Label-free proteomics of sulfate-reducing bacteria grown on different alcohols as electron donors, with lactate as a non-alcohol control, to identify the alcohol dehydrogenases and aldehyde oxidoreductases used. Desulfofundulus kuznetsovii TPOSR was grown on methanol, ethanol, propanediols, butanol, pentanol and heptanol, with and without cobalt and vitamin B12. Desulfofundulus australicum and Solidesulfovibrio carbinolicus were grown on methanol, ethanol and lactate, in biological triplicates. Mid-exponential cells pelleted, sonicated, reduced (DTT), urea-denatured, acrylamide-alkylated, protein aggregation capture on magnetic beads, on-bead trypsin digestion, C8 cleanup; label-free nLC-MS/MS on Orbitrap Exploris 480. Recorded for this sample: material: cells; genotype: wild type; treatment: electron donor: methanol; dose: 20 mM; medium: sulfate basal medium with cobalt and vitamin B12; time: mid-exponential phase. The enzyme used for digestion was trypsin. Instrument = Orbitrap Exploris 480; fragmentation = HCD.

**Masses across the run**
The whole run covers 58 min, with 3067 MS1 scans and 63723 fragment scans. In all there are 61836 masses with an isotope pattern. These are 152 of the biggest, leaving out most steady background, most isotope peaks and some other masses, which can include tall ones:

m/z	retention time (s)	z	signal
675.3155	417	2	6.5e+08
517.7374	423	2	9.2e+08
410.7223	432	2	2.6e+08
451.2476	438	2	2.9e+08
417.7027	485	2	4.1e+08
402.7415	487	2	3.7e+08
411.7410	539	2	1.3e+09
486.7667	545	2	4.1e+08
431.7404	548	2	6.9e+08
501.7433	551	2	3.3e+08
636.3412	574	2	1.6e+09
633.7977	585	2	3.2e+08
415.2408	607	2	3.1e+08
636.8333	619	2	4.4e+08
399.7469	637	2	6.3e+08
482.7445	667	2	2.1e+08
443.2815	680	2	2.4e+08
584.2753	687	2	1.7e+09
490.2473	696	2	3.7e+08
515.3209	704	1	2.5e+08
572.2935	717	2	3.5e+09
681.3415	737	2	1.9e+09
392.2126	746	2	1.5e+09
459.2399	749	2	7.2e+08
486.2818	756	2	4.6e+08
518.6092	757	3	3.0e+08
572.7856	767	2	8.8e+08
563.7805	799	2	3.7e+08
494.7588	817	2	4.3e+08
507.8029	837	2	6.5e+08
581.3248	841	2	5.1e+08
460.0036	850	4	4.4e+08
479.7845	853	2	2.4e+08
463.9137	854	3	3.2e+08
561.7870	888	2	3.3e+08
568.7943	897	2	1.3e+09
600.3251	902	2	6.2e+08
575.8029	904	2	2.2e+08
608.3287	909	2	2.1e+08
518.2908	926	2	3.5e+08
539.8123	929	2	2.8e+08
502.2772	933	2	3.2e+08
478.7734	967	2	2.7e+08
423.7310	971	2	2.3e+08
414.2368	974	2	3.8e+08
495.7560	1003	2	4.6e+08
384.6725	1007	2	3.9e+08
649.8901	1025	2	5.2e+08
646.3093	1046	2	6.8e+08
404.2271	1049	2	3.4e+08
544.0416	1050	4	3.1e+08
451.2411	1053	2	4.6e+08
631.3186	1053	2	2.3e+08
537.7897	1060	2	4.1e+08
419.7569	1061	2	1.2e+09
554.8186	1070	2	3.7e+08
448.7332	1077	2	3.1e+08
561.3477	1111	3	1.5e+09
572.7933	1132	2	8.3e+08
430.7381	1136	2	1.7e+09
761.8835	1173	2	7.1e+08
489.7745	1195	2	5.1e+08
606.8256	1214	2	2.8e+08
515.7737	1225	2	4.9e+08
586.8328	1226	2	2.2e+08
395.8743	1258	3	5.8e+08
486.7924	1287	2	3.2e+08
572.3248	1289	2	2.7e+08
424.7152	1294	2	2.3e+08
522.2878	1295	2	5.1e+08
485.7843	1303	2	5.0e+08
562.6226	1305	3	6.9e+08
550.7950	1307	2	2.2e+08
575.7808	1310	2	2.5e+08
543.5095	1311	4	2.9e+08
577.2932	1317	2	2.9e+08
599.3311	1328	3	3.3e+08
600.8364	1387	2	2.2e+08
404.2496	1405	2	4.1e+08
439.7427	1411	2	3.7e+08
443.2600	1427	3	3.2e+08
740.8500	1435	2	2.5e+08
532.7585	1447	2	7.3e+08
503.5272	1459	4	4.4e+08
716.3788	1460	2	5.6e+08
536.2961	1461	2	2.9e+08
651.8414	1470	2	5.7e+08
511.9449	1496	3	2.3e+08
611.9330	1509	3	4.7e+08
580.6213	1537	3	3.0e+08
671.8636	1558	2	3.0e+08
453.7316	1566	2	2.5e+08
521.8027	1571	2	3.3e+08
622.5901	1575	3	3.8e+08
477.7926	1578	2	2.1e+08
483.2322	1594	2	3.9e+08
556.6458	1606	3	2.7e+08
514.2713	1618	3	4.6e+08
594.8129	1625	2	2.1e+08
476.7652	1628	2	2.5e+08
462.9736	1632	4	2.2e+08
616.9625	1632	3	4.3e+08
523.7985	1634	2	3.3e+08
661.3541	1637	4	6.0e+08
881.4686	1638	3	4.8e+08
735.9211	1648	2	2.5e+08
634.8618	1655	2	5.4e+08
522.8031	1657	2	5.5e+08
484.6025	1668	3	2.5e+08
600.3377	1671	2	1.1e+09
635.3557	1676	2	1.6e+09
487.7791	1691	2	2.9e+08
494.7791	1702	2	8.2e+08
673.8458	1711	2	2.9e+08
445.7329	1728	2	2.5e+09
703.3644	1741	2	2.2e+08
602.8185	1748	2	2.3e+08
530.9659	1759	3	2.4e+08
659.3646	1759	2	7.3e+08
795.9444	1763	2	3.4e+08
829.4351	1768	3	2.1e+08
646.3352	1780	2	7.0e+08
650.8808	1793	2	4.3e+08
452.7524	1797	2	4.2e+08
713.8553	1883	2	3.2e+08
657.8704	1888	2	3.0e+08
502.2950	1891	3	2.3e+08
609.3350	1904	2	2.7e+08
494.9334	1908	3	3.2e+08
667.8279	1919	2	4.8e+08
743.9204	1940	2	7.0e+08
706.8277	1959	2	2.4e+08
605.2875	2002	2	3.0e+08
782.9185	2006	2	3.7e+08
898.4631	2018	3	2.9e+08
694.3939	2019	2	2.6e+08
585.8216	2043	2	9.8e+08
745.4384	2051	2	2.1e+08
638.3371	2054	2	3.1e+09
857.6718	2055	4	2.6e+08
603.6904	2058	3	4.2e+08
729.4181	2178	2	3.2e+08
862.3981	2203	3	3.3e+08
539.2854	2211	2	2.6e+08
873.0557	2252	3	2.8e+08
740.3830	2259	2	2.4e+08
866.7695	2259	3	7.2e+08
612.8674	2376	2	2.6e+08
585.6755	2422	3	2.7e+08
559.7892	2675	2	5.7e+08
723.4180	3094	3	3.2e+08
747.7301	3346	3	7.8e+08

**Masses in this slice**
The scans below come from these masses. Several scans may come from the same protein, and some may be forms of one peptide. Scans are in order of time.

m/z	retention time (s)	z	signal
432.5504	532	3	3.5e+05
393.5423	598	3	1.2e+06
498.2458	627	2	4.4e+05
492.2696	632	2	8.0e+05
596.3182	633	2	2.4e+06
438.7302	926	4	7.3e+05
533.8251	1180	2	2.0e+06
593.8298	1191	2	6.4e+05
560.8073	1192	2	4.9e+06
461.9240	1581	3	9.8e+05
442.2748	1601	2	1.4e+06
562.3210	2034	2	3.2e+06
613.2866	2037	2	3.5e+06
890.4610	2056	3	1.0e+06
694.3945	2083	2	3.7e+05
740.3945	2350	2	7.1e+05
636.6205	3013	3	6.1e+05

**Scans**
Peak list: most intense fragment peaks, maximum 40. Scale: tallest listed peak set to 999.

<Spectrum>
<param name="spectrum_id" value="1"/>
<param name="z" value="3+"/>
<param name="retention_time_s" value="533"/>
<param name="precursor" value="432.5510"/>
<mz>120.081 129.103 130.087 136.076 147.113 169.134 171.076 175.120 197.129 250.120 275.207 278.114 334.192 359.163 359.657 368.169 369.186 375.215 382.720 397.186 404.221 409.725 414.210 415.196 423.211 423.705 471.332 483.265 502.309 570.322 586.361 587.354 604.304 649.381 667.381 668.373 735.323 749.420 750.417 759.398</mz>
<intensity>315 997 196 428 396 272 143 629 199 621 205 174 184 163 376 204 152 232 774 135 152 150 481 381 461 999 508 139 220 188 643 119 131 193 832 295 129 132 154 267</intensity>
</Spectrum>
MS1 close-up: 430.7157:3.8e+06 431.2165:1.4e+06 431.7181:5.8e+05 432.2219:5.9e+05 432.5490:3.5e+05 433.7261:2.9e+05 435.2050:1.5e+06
Top candidate: unknown

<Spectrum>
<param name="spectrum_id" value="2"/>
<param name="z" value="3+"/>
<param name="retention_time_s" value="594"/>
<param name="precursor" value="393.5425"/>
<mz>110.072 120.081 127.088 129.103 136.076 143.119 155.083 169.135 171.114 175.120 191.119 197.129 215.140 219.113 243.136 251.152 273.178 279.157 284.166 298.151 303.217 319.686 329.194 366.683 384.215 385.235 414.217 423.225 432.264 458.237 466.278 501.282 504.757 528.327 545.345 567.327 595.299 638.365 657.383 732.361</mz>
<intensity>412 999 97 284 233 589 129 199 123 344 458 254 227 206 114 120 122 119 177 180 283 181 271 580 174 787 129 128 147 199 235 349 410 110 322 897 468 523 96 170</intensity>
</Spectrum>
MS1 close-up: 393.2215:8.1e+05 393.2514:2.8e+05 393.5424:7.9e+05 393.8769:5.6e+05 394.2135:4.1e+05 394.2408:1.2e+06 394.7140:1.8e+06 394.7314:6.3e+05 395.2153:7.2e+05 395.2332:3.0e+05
Top candidate: AVYLHHEPGR
ID confidence: confident
Source protein: Two-component system response regulator (C3Y92_03255, A0A4P6HGP7, Solidesulfovibrio carbinolicus)
Annotated peaks:
110.072: imm. H
136.076: imm. Y
143.119: a2
171.114: b2
175.120: y1
298.151: y5++
329.194: y3
366.683: y6++
414.217: y7-H2O++
423.225: y7++
458.237: y4
504.757: y8++
595.299: y5
732.361: y6

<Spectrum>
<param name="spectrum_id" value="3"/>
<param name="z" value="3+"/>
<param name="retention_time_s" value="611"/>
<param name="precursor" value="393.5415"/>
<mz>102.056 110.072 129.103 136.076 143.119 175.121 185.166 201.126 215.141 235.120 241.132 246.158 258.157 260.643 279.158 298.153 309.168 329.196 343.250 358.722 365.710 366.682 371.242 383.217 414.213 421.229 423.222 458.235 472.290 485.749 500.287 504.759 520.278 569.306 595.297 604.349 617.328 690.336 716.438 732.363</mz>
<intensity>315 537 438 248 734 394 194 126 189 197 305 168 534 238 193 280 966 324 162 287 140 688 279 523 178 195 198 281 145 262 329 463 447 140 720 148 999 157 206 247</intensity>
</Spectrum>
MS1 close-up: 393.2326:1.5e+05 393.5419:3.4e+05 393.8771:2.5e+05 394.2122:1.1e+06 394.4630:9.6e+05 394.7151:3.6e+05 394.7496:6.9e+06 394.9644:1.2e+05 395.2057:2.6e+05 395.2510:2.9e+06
The same precursor as scan 2 and at about the same time. The peaks in common include that scan's y3, y4, y5, y5++, y6, y6++, y7++ and y8++.
Top candidate: AVYLHHEPGR
ID confidence: confident
Source protein: Two-component system response regulator (C3Y92_03255, A0A4P6HGP7, Solidesulfovibrio carbinolicus)
Annotated peaks:
102.056: imm. E
110.072: imm. H
136.076: imm. Y
143.119: a2
175.121: y1
298.153: y5++
329.196: y3
366.682: y6++
414.213: y7-H2O++
423.222: y7++
458.235: y4
504.759: y8++
595.297: y5
732.363: y6
Probably co-isolated: TRIESQELPHHAR [z=4] - y2 246.158, b2 258.157, b3 371.242, y3 383.217, b4 500.287, y4 520.278, y5 617.328

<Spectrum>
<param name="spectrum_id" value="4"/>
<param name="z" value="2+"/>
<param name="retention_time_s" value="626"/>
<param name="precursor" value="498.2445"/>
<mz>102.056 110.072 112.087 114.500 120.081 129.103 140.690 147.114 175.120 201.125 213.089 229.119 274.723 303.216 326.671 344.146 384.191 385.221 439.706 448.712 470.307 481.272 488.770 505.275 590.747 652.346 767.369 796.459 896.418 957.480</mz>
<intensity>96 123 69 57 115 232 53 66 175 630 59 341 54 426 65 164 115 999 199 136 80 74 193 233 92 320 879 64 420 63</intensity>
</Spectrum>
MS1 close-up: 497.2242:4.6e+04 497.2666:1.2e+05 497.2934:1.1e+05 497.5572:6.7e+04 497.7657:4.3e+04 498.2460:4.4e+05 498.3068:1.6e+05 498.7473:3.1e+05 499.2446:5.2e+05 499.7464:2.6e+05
Top candidate: VEDFSDKR
ID confidence: confident
Source protein: 4Fe-4S ferredoxin (C3Y92_03335, A0A4P6HH66, Solidesulfovibrio carbinolicus)
Annotated peaks:
102.056: imm. E
112.087: imm. R-NH3
120.081: imm. F
175.120: y1
201.125: a2
229.119: b2
303.216: y2
326.671: y5++
344.146: b3
384.191: y6++
439.706: y7-H2O++
448.712: y7++
505.275: y4
652.346: y5
767.369: y6
896.418: y7

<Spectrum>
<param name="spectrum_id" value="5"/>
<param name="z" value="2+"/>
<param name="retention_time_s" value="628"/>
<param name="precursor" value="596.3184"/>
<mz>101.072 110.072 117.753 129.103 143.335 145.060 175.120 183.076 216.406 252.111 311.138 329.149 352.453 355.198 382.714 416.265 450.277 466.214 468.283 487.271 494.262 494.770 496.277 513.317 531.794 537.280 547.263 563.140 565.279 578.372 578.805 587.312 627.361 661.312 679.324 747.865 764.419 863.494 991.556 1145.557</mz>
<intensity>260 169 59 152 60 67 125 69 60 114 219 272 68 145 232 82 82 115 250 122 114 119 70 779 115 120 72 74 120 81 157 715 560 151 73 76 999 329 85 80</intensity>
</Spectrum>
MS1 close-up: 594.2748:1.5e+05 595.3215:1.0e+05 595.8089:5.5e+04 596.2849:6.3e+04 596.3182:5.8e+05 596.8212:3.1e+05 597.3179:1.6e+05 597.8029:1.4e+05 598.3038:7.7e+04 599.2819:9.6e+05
Top candidate: EAQVHNPGAIR
ID confidence: confident
Source protein: Two-component system response regulator (C3Y92_03255, A0A4P6HGP7, Solidesulfovibrio carbinolicus)
Annotated peaks:
101.072: imm. Q
110.072: imm. H
175.120: y1
183.076: b2-H2O
252.111: int. HN
311.138: b3-H2O
329.149: b3
382.714: y7++
416.265: y4
496.277: y9++
513.317: y5
531.794: y10++
537.280: a5
547.263: b5-H2O
565.279: b5
587.312: parent-H2O++
627.361: y6
661.312: b6-H2O
679.324: b6
764.419: y7
863.494: y8
991.556: y9

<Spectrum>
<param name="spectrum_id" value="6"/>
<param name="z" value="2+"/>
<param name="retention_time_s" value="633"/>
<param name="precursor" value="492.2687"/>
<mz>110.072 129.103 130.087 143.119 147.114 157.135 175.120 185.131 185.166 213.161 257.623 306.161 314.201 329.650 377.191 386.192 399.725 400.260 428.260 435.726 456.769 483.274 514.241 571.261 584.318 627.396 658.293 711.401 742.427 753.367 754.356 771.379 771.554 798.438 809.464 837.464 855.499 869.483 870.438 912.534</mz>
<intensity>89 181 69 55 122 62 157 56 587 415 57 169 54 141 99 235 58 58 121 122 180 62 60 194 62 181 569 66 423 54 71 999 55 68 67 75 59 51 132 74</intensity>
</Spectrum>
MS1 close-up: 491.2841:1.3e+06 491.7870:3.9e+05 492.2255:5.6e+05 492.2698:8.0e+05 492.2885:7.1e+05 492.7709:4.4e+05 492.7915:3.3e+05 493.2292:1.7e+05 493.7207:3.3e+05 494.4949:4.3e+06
Top candidate: IVLSGHSDR
ID confidence: confident
Source protein: Two-component system response regulator (C3Y92_03255, A0A4P6HGP7, Solidesulfovibrio carbinolicus)
Annotated peaks:
110.072: imm. H
175.120: y1
185.166: a2
213.161: b2
257.623: y4++
329.650: y6++
377.191: y7-H2O++
386.192: y7++
435.726: y8++
514.241: y4
571.261: y5
658.293: y6
753.367: y7-H2O
754.356: y7-NH3
771.379: y7

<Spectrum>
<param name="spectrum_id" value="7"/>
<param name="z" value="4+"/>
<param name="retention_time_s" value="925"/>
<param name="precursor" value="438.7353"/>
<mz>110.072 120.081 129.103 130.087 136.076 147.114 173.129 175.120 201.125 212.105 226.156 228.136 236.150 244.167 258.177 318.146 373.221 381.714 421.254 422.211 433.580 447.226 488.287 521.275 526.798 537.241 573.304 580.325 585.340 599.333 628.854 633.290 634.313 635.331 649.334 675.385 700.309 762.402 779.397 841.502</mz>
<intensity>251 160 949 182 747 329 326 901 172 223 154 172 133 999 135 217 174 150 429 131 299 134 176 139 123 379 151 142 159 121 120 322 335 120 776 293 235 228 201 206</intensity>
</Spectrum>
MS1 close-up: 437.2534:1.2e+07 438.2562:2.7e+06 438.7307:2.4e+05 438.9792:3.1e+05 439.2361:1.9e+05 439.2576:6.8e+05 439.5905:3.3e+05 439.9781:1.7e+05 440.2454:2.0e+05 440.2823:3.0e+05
Top candidate: AAHAADYPNPQKPFPK
ID confidence: fairly confident
Source protein: 4Fe-4S ferredoxin (C3Y92_03335, A0A4P6HH66, Solidesulfovibrio carbinolicus)
Annotated peaks:
110.072: imm. H
120.081: imm. F
129.103: y1-H2O
130.087: y1-NH3
136.076: imm. Y
147.114: y1
226.156: y2-H2O
244.167: y2
421.254: y7++
422.211: b5
488.287: y4
526.798: y9++
537.241: b6
700.309: b7
841.502: y7

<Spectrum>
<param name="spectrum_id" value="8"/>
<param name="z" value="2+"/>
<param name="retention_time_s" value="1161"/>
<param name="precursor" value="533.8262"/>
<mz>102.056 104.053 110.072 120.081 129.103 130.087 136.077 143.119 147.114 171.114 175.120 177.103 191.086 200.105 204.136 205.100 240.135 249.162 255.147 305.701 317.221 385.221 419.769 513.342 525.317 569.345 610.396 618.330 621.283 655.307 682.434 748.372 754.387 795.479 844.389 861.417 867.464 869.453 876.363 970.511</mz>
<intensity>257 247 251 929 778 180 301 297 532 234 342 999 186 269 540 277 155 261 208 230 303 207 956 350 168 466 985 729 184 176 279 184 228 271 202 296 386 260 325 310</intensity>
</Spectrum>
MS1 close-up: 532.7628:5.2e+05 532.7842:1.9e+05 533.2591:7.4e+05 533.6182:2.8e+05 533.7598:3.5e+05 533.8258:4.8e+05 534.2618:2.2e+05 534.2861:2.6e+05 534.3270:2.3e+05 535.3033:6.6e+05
Top candidate: LDRLPTVPR
ID confidence: fairly confident
Source protein: Two-component system response regulator (C3Y92_03255, A0A4P6HGP7, Solidesulfovibrio carbinolicus)
Annotated peaks:
175.120: y1
255.147: y2-NH3
385.221: b3
419.769: y7++
525.317: parent-NH3++
569.345: y5
682.434: y6
795.479: b7

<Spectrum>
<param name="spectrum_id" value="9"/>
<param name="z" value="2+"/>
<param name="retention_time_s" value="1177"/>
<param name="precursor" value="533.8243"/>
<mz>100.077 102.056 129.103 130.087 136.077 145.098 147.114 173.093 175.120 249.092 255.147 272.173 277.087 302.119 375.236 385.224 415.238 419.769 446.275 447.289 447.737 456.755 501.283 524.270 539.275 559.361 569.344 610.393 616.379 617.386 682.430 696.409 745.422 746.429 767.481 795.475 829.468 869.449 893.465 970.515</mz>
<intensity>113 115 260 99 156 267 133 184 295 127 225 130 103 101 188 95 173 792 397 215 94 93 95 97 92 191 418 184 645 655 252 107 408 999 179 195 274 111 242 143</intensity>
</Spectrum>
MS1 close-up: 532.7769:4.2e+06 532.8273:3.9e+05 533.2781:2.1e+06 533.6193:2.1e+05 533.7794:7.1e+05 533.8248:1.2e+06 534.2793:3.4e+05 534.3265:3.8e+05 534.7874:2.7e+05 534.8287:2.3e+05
The same precursor as scan 8 and at about the same time. The peaks in common include that scan's b3, b7, y1, y5, y6 and y7++.
Top candidate: LDRLPTVPR
ID confidence: fairly confident
Source protein: Two-component system response regulator (C3Y92_03255, A0A4P6HGP7, Solidesulfovibrio carbinolicus)
Annotated peaks:
175.120: y1
255.147: y2-NH3
272.173: y2
385.224: b3
419.769: y7++
569.344: y5
682.430: y6
696.409: b6
767.481: a7
795.475: b7
Probably co-isolated: ATM(ox)EGLASLR [z=2] - b2 173.093, y3 375.236, y4 446.275, y5 559.361, y6 616.379, y7 745.422

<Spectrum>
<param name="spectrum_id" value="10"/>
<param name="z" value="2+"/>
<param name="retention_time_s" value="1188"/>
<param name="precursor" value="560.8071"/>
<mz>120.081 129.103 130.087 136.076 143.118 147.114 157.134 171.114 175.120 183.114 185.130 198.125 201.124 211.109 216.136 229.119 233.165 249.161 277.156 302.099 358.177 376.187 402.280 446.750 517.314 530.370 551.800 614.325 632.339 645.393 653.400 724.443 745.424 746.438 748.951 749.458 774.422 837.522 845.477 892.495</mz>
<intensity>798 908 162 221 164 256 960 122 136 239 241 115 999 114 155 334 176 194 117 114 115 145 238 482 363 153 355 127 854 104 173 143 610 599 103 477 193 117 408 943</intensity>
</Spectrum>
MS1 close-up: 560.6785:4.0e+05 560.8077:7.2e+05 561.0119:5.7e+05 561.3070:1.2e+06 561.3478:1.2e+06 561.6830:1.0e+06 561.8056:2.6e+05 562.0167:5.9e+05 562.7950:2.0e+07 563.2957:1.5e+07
Top candidate: EVFLDDRVK
ID confidence: confident
Source protein: Two-component system response regulator (C3Y92_03255, A0A4P6HGP7, Solidesulfovibrio carbinolicus)
Annotated peaks:
120.081: imm. F
129.103: y1-H2O
130.087: y1-NH3
147.114: y1
201.124: a2
211.109: b2-H2O
229.119: b2
358.177: b3-H2O
376.187: b3
446.750: y7++
517.314: y4
551.800: parent-H2O++
614.325: y5-H2O
632.339: y5
745.424: y6
892.495: y7
Probably co-isolated: ALGGSKPLIVTDKGVVK [z=3] - b2 185.130, y5 530.370, y6 645.393, b8 724.443, b9 837.522

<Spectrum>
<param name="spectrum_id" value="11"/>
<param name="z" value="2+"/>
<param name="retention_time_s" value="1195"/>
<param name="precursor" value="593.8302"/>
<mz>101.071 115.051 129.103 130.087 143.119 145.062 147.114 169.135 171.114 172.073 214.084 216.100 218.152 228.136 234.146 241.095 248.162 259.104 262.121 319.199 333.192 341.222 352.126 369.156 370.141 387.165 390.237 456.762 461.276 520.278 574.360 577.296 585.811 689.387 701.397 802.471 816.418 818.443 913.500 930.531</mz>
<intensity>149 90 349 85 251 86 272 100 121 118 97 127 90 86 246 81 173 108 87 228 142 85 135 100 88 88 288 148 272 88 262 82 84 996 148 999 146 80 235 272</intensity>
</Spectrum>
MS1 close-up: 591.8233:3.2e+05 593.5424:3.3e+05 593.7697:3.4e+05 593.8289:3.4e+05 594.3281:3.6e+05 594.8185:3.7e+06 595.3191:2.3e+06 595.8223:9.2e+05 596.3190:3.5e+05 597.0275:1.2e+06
Top candidate: LGSLDGPTVTAR
ID confidence: fairly confident
Source protein: Ornithine cyclodeaminase (C3Y92_12855, A0A4P6HLK2, Solidesulfovibrio carbinolicus)
Annotated peaks:
143.119: a2
171.114: b2
701.397: y7
816.418: y8
Probably co-isolated: GGGSQLDLAAATK [z=2] - b2 115.051, y1 147.114, b3 172.073, y2 248.162, b4 259.104, y3 319.199, b5 387.165, y4 390.237, y5 461.276, y6 574.360, y7 689.387, y8 802.471, y9 930.531

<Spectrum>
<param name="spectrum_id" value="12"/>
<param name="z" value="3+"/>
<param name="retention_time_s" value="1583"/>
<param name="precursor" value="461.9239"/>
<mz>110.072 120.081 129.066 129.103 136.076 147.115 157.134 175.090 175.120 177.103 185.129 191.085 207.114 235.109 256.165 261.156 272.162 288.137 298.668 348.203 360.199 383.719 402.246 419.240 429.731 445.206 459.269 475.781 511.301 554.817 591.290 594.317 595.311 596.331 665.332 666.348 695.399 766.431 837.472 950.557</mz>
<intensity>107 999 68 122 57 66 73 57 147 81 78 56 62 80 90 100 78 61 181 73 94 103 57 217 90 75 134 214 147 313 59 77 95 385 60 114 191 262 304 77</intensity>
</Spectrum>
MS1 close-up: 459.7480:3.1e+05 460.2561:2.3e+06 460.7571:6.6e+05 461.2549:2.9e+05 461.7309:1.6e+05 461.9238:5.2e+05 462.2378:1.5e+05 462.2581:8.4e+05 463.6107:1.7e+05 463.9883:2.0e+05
Top candidate: AGFSALAAVHVANR
ID confidence: confident
Source protein: Two-component system response regulator (C3Y92_03255, A0A4P6HGP7, Solidesulfovibrio carbinolicus)
Annotated peaks:
110.072: imm. H
120.081: imm. F
129.066: b2
157.134: int. AL-CO
175.120: y1
185.129: int. AL
207.114: int. FS-CO
235.109: int. FS
256.165: int. ALA
272.162: int. SAL
298.668: y5++
348.203: y6++
360.199: y3
383.719: y7++
419.240: y8++
459.269: y4
475.781: y9++
511.301: y10++
554.817: y11++
596.331: y5
695.399: y6
766.431: y7
837.472: y8
950.557: y9

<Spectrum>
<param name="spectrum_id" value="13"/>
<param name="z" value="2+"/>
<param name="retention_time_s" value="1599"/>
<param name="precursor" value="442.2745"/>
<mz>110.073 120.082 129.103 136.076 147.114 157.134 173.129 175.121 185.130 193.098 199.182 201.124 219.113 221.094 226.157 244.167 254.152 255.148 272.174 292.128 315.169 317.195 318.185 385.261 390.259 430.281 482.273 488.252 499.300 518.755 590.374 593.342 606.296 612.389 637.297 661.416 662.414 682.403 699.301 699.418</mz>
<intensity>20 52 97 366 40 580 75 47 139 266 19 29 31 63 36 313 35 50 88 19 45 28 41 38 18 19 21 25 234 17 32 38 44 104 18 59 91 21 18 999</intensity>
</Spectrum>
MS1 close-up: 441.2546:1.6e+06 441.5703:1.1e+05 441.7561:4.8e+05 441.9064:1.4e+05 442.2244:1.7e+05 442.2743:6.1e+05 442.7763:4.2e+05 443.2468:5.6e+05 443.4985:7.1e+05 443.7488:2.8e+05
Top candidate: AISLNIPR
ID confidence: confident
Source protein: 4Fe-4S ferredoxin (C3Y92_03335, A0A4P6HH66, Solidesulfovibrio carbinolicus)
Annotated peaks:
157.134: a2
173.129: int. IS-CO
175.121: y1
185.130: b2
201.124: int. IS
244.167: a3
254.152: b3-H2O
255.148: y2-NH3
272.174: y2
315.169: int. SLN
385.261: y3
482.273: y4-NH3
499.300: y4
612.389: y5
682.403: y6-NH3
699.418: y6

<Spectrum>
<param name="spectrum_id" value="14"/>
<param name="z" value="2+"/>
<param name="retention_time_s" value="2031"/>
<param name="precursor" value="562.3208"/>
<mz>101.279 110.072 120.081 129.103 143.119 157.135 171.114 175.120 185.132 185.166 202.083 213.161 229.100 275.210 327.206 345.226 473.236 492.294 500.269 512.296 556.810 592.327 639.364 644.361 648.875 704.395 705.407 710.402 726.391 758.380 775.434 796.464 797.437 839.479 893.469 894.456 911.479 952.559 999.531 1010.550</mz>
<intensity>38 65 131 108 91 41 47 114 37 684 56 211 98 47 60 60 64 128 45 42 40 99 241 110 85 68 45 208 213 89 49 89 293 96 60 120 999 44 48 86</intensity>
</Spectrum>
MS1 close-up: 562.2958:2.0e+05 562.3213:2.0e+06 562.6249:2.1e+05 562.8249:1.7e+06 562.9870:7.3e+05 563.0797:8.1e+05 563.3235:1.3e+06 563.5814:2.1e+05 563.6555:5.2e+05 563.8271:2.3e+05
Top candidate: LVNSAFFGLR
ID confidence: confident
Source protein: Two-component system response regulator (C3Y92_03255, A0A4P6HGP7, Solidesulfovibrio carbinolicus)
Annotated peaks:
120.081: imm. F
143.119: int. GL-CO
171.114: int. GL
175.120: y1
185.166: a2
202.083: int. NS
213.161: b2
327.206: b3
345.226: y3
492.294: y4
639.364: y5
710.402: y6
797.437: y7
893.469: y8-H2O
894.456: y8-NH3
911.479: y8
1010.550: y9
Probably co-isolated: LRGQGVDILIALSHAGLSGDKK [z=4] - y2 275.210, b5 512.296, y7 704.395, b7 726.391, y8 775.434, b8 839.479, b9 952.559, y10 999.531

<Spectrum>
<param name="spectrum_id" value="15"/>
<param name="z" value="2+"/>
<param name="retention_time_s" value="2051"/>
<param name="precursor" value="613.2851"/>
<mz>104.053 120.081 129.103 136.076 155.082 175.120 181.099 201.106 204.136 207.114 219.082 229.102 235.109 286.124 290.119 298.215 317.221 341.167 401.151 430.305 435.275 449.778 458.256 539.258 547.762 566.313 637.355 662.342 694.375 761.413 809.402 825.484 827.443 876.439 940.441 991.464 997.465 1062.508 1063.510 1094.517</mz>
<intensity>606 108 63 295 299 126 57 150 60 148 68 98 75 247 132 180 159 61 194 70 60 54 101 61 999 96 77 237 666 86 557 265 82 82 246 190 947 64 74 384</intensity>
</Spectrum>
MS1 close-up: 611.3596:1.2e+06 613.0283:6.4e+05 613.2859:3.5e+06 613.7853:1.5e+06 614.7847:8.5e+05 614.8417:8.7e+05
Top candidate: MPGMDGAMFLR
ID confidence: confident
Source protein: Two-component system response regulator (C3Y92_03255, A0A4P6HGP7, Solidesulfovibrio carbinolicus)
Annotated peaks:
104.053: imm. M
120.081: imm. F
155.082: int. PG
175.120: y1
201.106: a2
229.102: b2
286.124: b3
401.151: int. PGMD
435.275: y3
547.762: y10++
566.313: y4
637.355: y5
694.375: y6
809.402: y7
940.441: y8
997.465: y9
1094.517: y10
Probably co-isolated: YADDVGFPWR [z=2] - b2 235.109, y3 458.256, y5 662.342, y6 761.413, y7 876.439, y8 991.464, y9 1062.508

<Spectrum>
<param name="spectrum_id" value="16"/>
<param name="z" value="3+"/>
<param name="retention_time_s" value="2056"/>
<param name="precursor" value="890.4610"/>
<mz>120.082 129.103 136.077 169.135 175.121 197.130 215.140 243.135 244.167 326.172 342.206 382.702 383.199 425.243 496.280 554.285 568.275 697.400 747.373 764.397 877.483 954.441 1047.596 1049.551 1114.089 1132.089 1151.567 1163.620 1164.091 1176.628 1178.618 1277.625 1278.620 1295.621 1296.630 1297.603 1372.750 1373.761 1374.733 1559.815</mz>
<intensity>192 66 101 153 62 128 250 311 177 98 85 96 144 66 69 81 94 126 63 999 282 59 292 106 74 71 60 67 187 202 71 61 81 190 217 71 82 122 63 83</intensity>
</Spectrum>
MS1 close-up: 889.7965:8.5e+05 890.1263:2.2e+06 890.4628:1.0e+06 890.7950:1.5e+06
Top candidate: unassigned
Several fragments fit a peptide of similar m/z: ELVTEYVM(ox)KGEPVEGIIPVTYER [z=3] - y1 175.121, b2 243.135, y4 568.275, y6 764.397, y7 877.483, y10 1176.628, b11 1295.621, y12 1372.750

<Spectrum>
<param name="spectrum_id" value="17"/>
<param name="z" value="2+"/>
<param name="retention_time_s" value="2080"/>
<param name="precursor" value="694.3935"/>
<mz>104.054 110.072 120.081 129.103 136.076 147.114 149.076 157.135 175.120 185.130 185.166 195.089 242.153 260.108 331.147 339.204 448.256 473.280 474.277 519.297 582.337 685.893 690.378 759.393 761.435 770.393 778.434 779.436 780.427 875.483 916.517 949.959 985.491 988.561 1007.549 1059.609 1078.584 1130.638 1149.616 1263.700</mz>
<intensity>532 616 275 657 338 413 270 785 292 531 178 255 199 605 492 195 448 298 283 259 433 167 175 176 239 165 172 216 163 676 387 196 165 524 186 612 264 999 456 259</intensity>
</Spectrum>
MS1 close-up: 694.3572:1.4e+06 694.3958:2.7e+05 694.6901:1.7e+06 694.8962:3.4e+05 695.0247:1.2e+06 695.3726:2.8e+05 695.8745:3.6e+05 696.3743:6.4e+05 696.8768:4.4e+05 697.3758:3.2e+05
Top candidate: no reliable match

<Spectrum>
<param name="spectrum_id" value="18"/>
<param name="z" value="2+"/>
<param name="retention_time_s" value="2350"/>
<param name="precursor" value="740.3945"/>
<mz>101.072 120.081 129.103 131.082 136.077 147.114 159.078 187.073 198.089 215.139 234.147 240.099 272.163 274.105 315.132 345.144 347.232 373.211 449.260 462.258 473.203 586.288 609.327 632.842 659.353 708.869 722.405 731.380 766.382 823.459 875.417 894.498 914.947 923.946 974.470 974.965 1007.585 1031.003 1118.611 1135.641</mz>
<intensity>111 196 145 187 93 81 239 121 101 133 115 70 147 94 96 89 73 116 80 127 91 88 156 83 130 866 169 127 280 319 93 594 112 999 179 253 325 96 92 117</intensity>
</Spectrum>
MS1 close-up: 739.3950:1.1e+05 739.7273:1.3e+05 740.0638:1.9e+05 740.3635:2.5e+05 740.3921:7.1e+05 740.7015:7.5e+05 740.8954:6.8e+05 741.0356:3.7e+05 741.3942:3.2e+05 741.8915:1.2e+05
Top candidate: ASGEQLATLFDLSK
ID confidence: confident
Source protein: 4Fe-4S ferredoxin (C3Y92_03335, A0A4P6HH66, Solidesulfovibrio carbinolicus)
Annotated peaks:
101.072: imm. Q
120.081: imm. F
129.103: y1-H2O
131.082: a2
147.114: y1
159.078: b2
187.073: int. GE
198.089: b3-H2O
215.139: int. TL
234.147: y2
274.105: int. SGE
315.132: int. GEQ
345.144: b4
347.232: y3
462.258: y4
473.203: b5
586.288: b6
609.327: y5
632.842: y11++
722.405: y6
731.380: parent-H2O++
823.459: y7
894.498: y8
1007.585: y9
1118.611: y10-NH3
1135.641: y10

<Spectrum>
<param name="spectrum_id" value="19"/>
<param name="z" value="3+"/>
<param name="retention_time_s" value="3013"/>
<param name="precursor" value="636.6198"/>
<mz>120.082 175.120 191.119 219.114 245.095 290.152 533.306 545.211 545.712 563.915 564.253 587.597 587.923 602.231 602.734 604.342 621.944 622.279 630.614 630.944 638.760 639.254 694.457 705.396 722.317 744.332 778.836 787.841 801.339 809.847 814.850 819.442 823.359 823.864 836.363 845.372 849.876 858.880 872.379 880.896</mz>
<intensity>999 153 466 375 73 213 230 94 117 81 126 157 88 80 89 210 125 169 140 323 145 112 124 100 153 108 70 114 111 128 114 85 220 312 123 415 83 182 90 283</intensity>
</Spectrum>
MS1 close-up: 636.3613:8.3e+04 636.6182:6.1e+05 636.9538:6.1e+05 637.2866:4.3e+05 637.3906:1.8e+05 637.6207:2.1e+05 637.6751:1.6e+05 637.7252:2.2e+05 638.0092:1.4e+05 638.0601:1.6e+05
Top candidate: none found

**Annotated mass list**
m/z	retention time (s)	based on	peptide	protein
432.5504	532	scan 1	no label	-
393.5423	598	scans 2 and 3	AVYLHHEPGR	Two-component system response regulator (A0A4P6HGP7)
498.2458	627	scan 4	VEDFSDKR	4Fe-4S ferredoxin (A0A4P6HH66)
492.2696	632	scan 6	IVLSGHSDR	Two-component system response regulator (A0A4P6HGP7)
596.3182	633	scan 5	EAQVHNPGAIR	Two-component system response regulator (A0A4P6HGP7)
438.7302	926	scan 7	AAHAADYPNPQKPFPK	4Fe-4S ferredoxin (A0A4P6HH66)
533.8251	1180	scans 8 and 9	LDRLPTVPR	Two-component system response regulator (A0A4P6HGP7)
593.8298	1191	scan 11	LGSLDGPTVTAR	Ornithine cyclodeaminase (A0A4P6HLK2)
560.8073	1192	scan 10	EVFLDDRVK	Two-component system response regulator (A0A4P6HGP7)
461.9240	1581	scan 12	AGFSALAAVHVANR	Two-component system response regulator (A0A4P6HGP7)
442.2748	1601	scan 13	AISLNIPR	4Fe-4S ferredoxin (A0A4P6HH66)
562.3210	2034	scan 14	LVNSAFFGLR	Two-component system response regulator (A0A4P6HGP7)
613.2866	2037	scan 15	MPGMDGAMFLR	Two-component system response regulator (A0A4P6HGP7)
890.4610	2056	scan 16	no label	-
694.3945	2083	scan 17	no label	-
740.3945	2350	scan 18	ASGEQLATLFDLSK	4Fe-4S ferredoxin (A0A4P6HH66)
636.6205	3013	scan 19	no label	-

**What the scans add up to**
- Scans 2, 3, 5, 6, 8, 9, 10, 12, 14 and 15: 8 peptides of Two-component system response regulator (C3Y92_03255, A0A4P6HGP7, Solidesulfovibrio carbinolicus). These scans cover residues 58-88, 123-131, 137-145, 181-190, 330-339 and 343-356 of its 406 residues.
- Scans 4, 7, 13 and 18: 4 peptides of 4Fe-4S ferredoxin (C3Y92_03335, A0A4P6HH66, Solidesulfovibrio carbinolicus). These scans cover residues 31-44, 57-72, 80-87 and 112-119 of its 321 residues.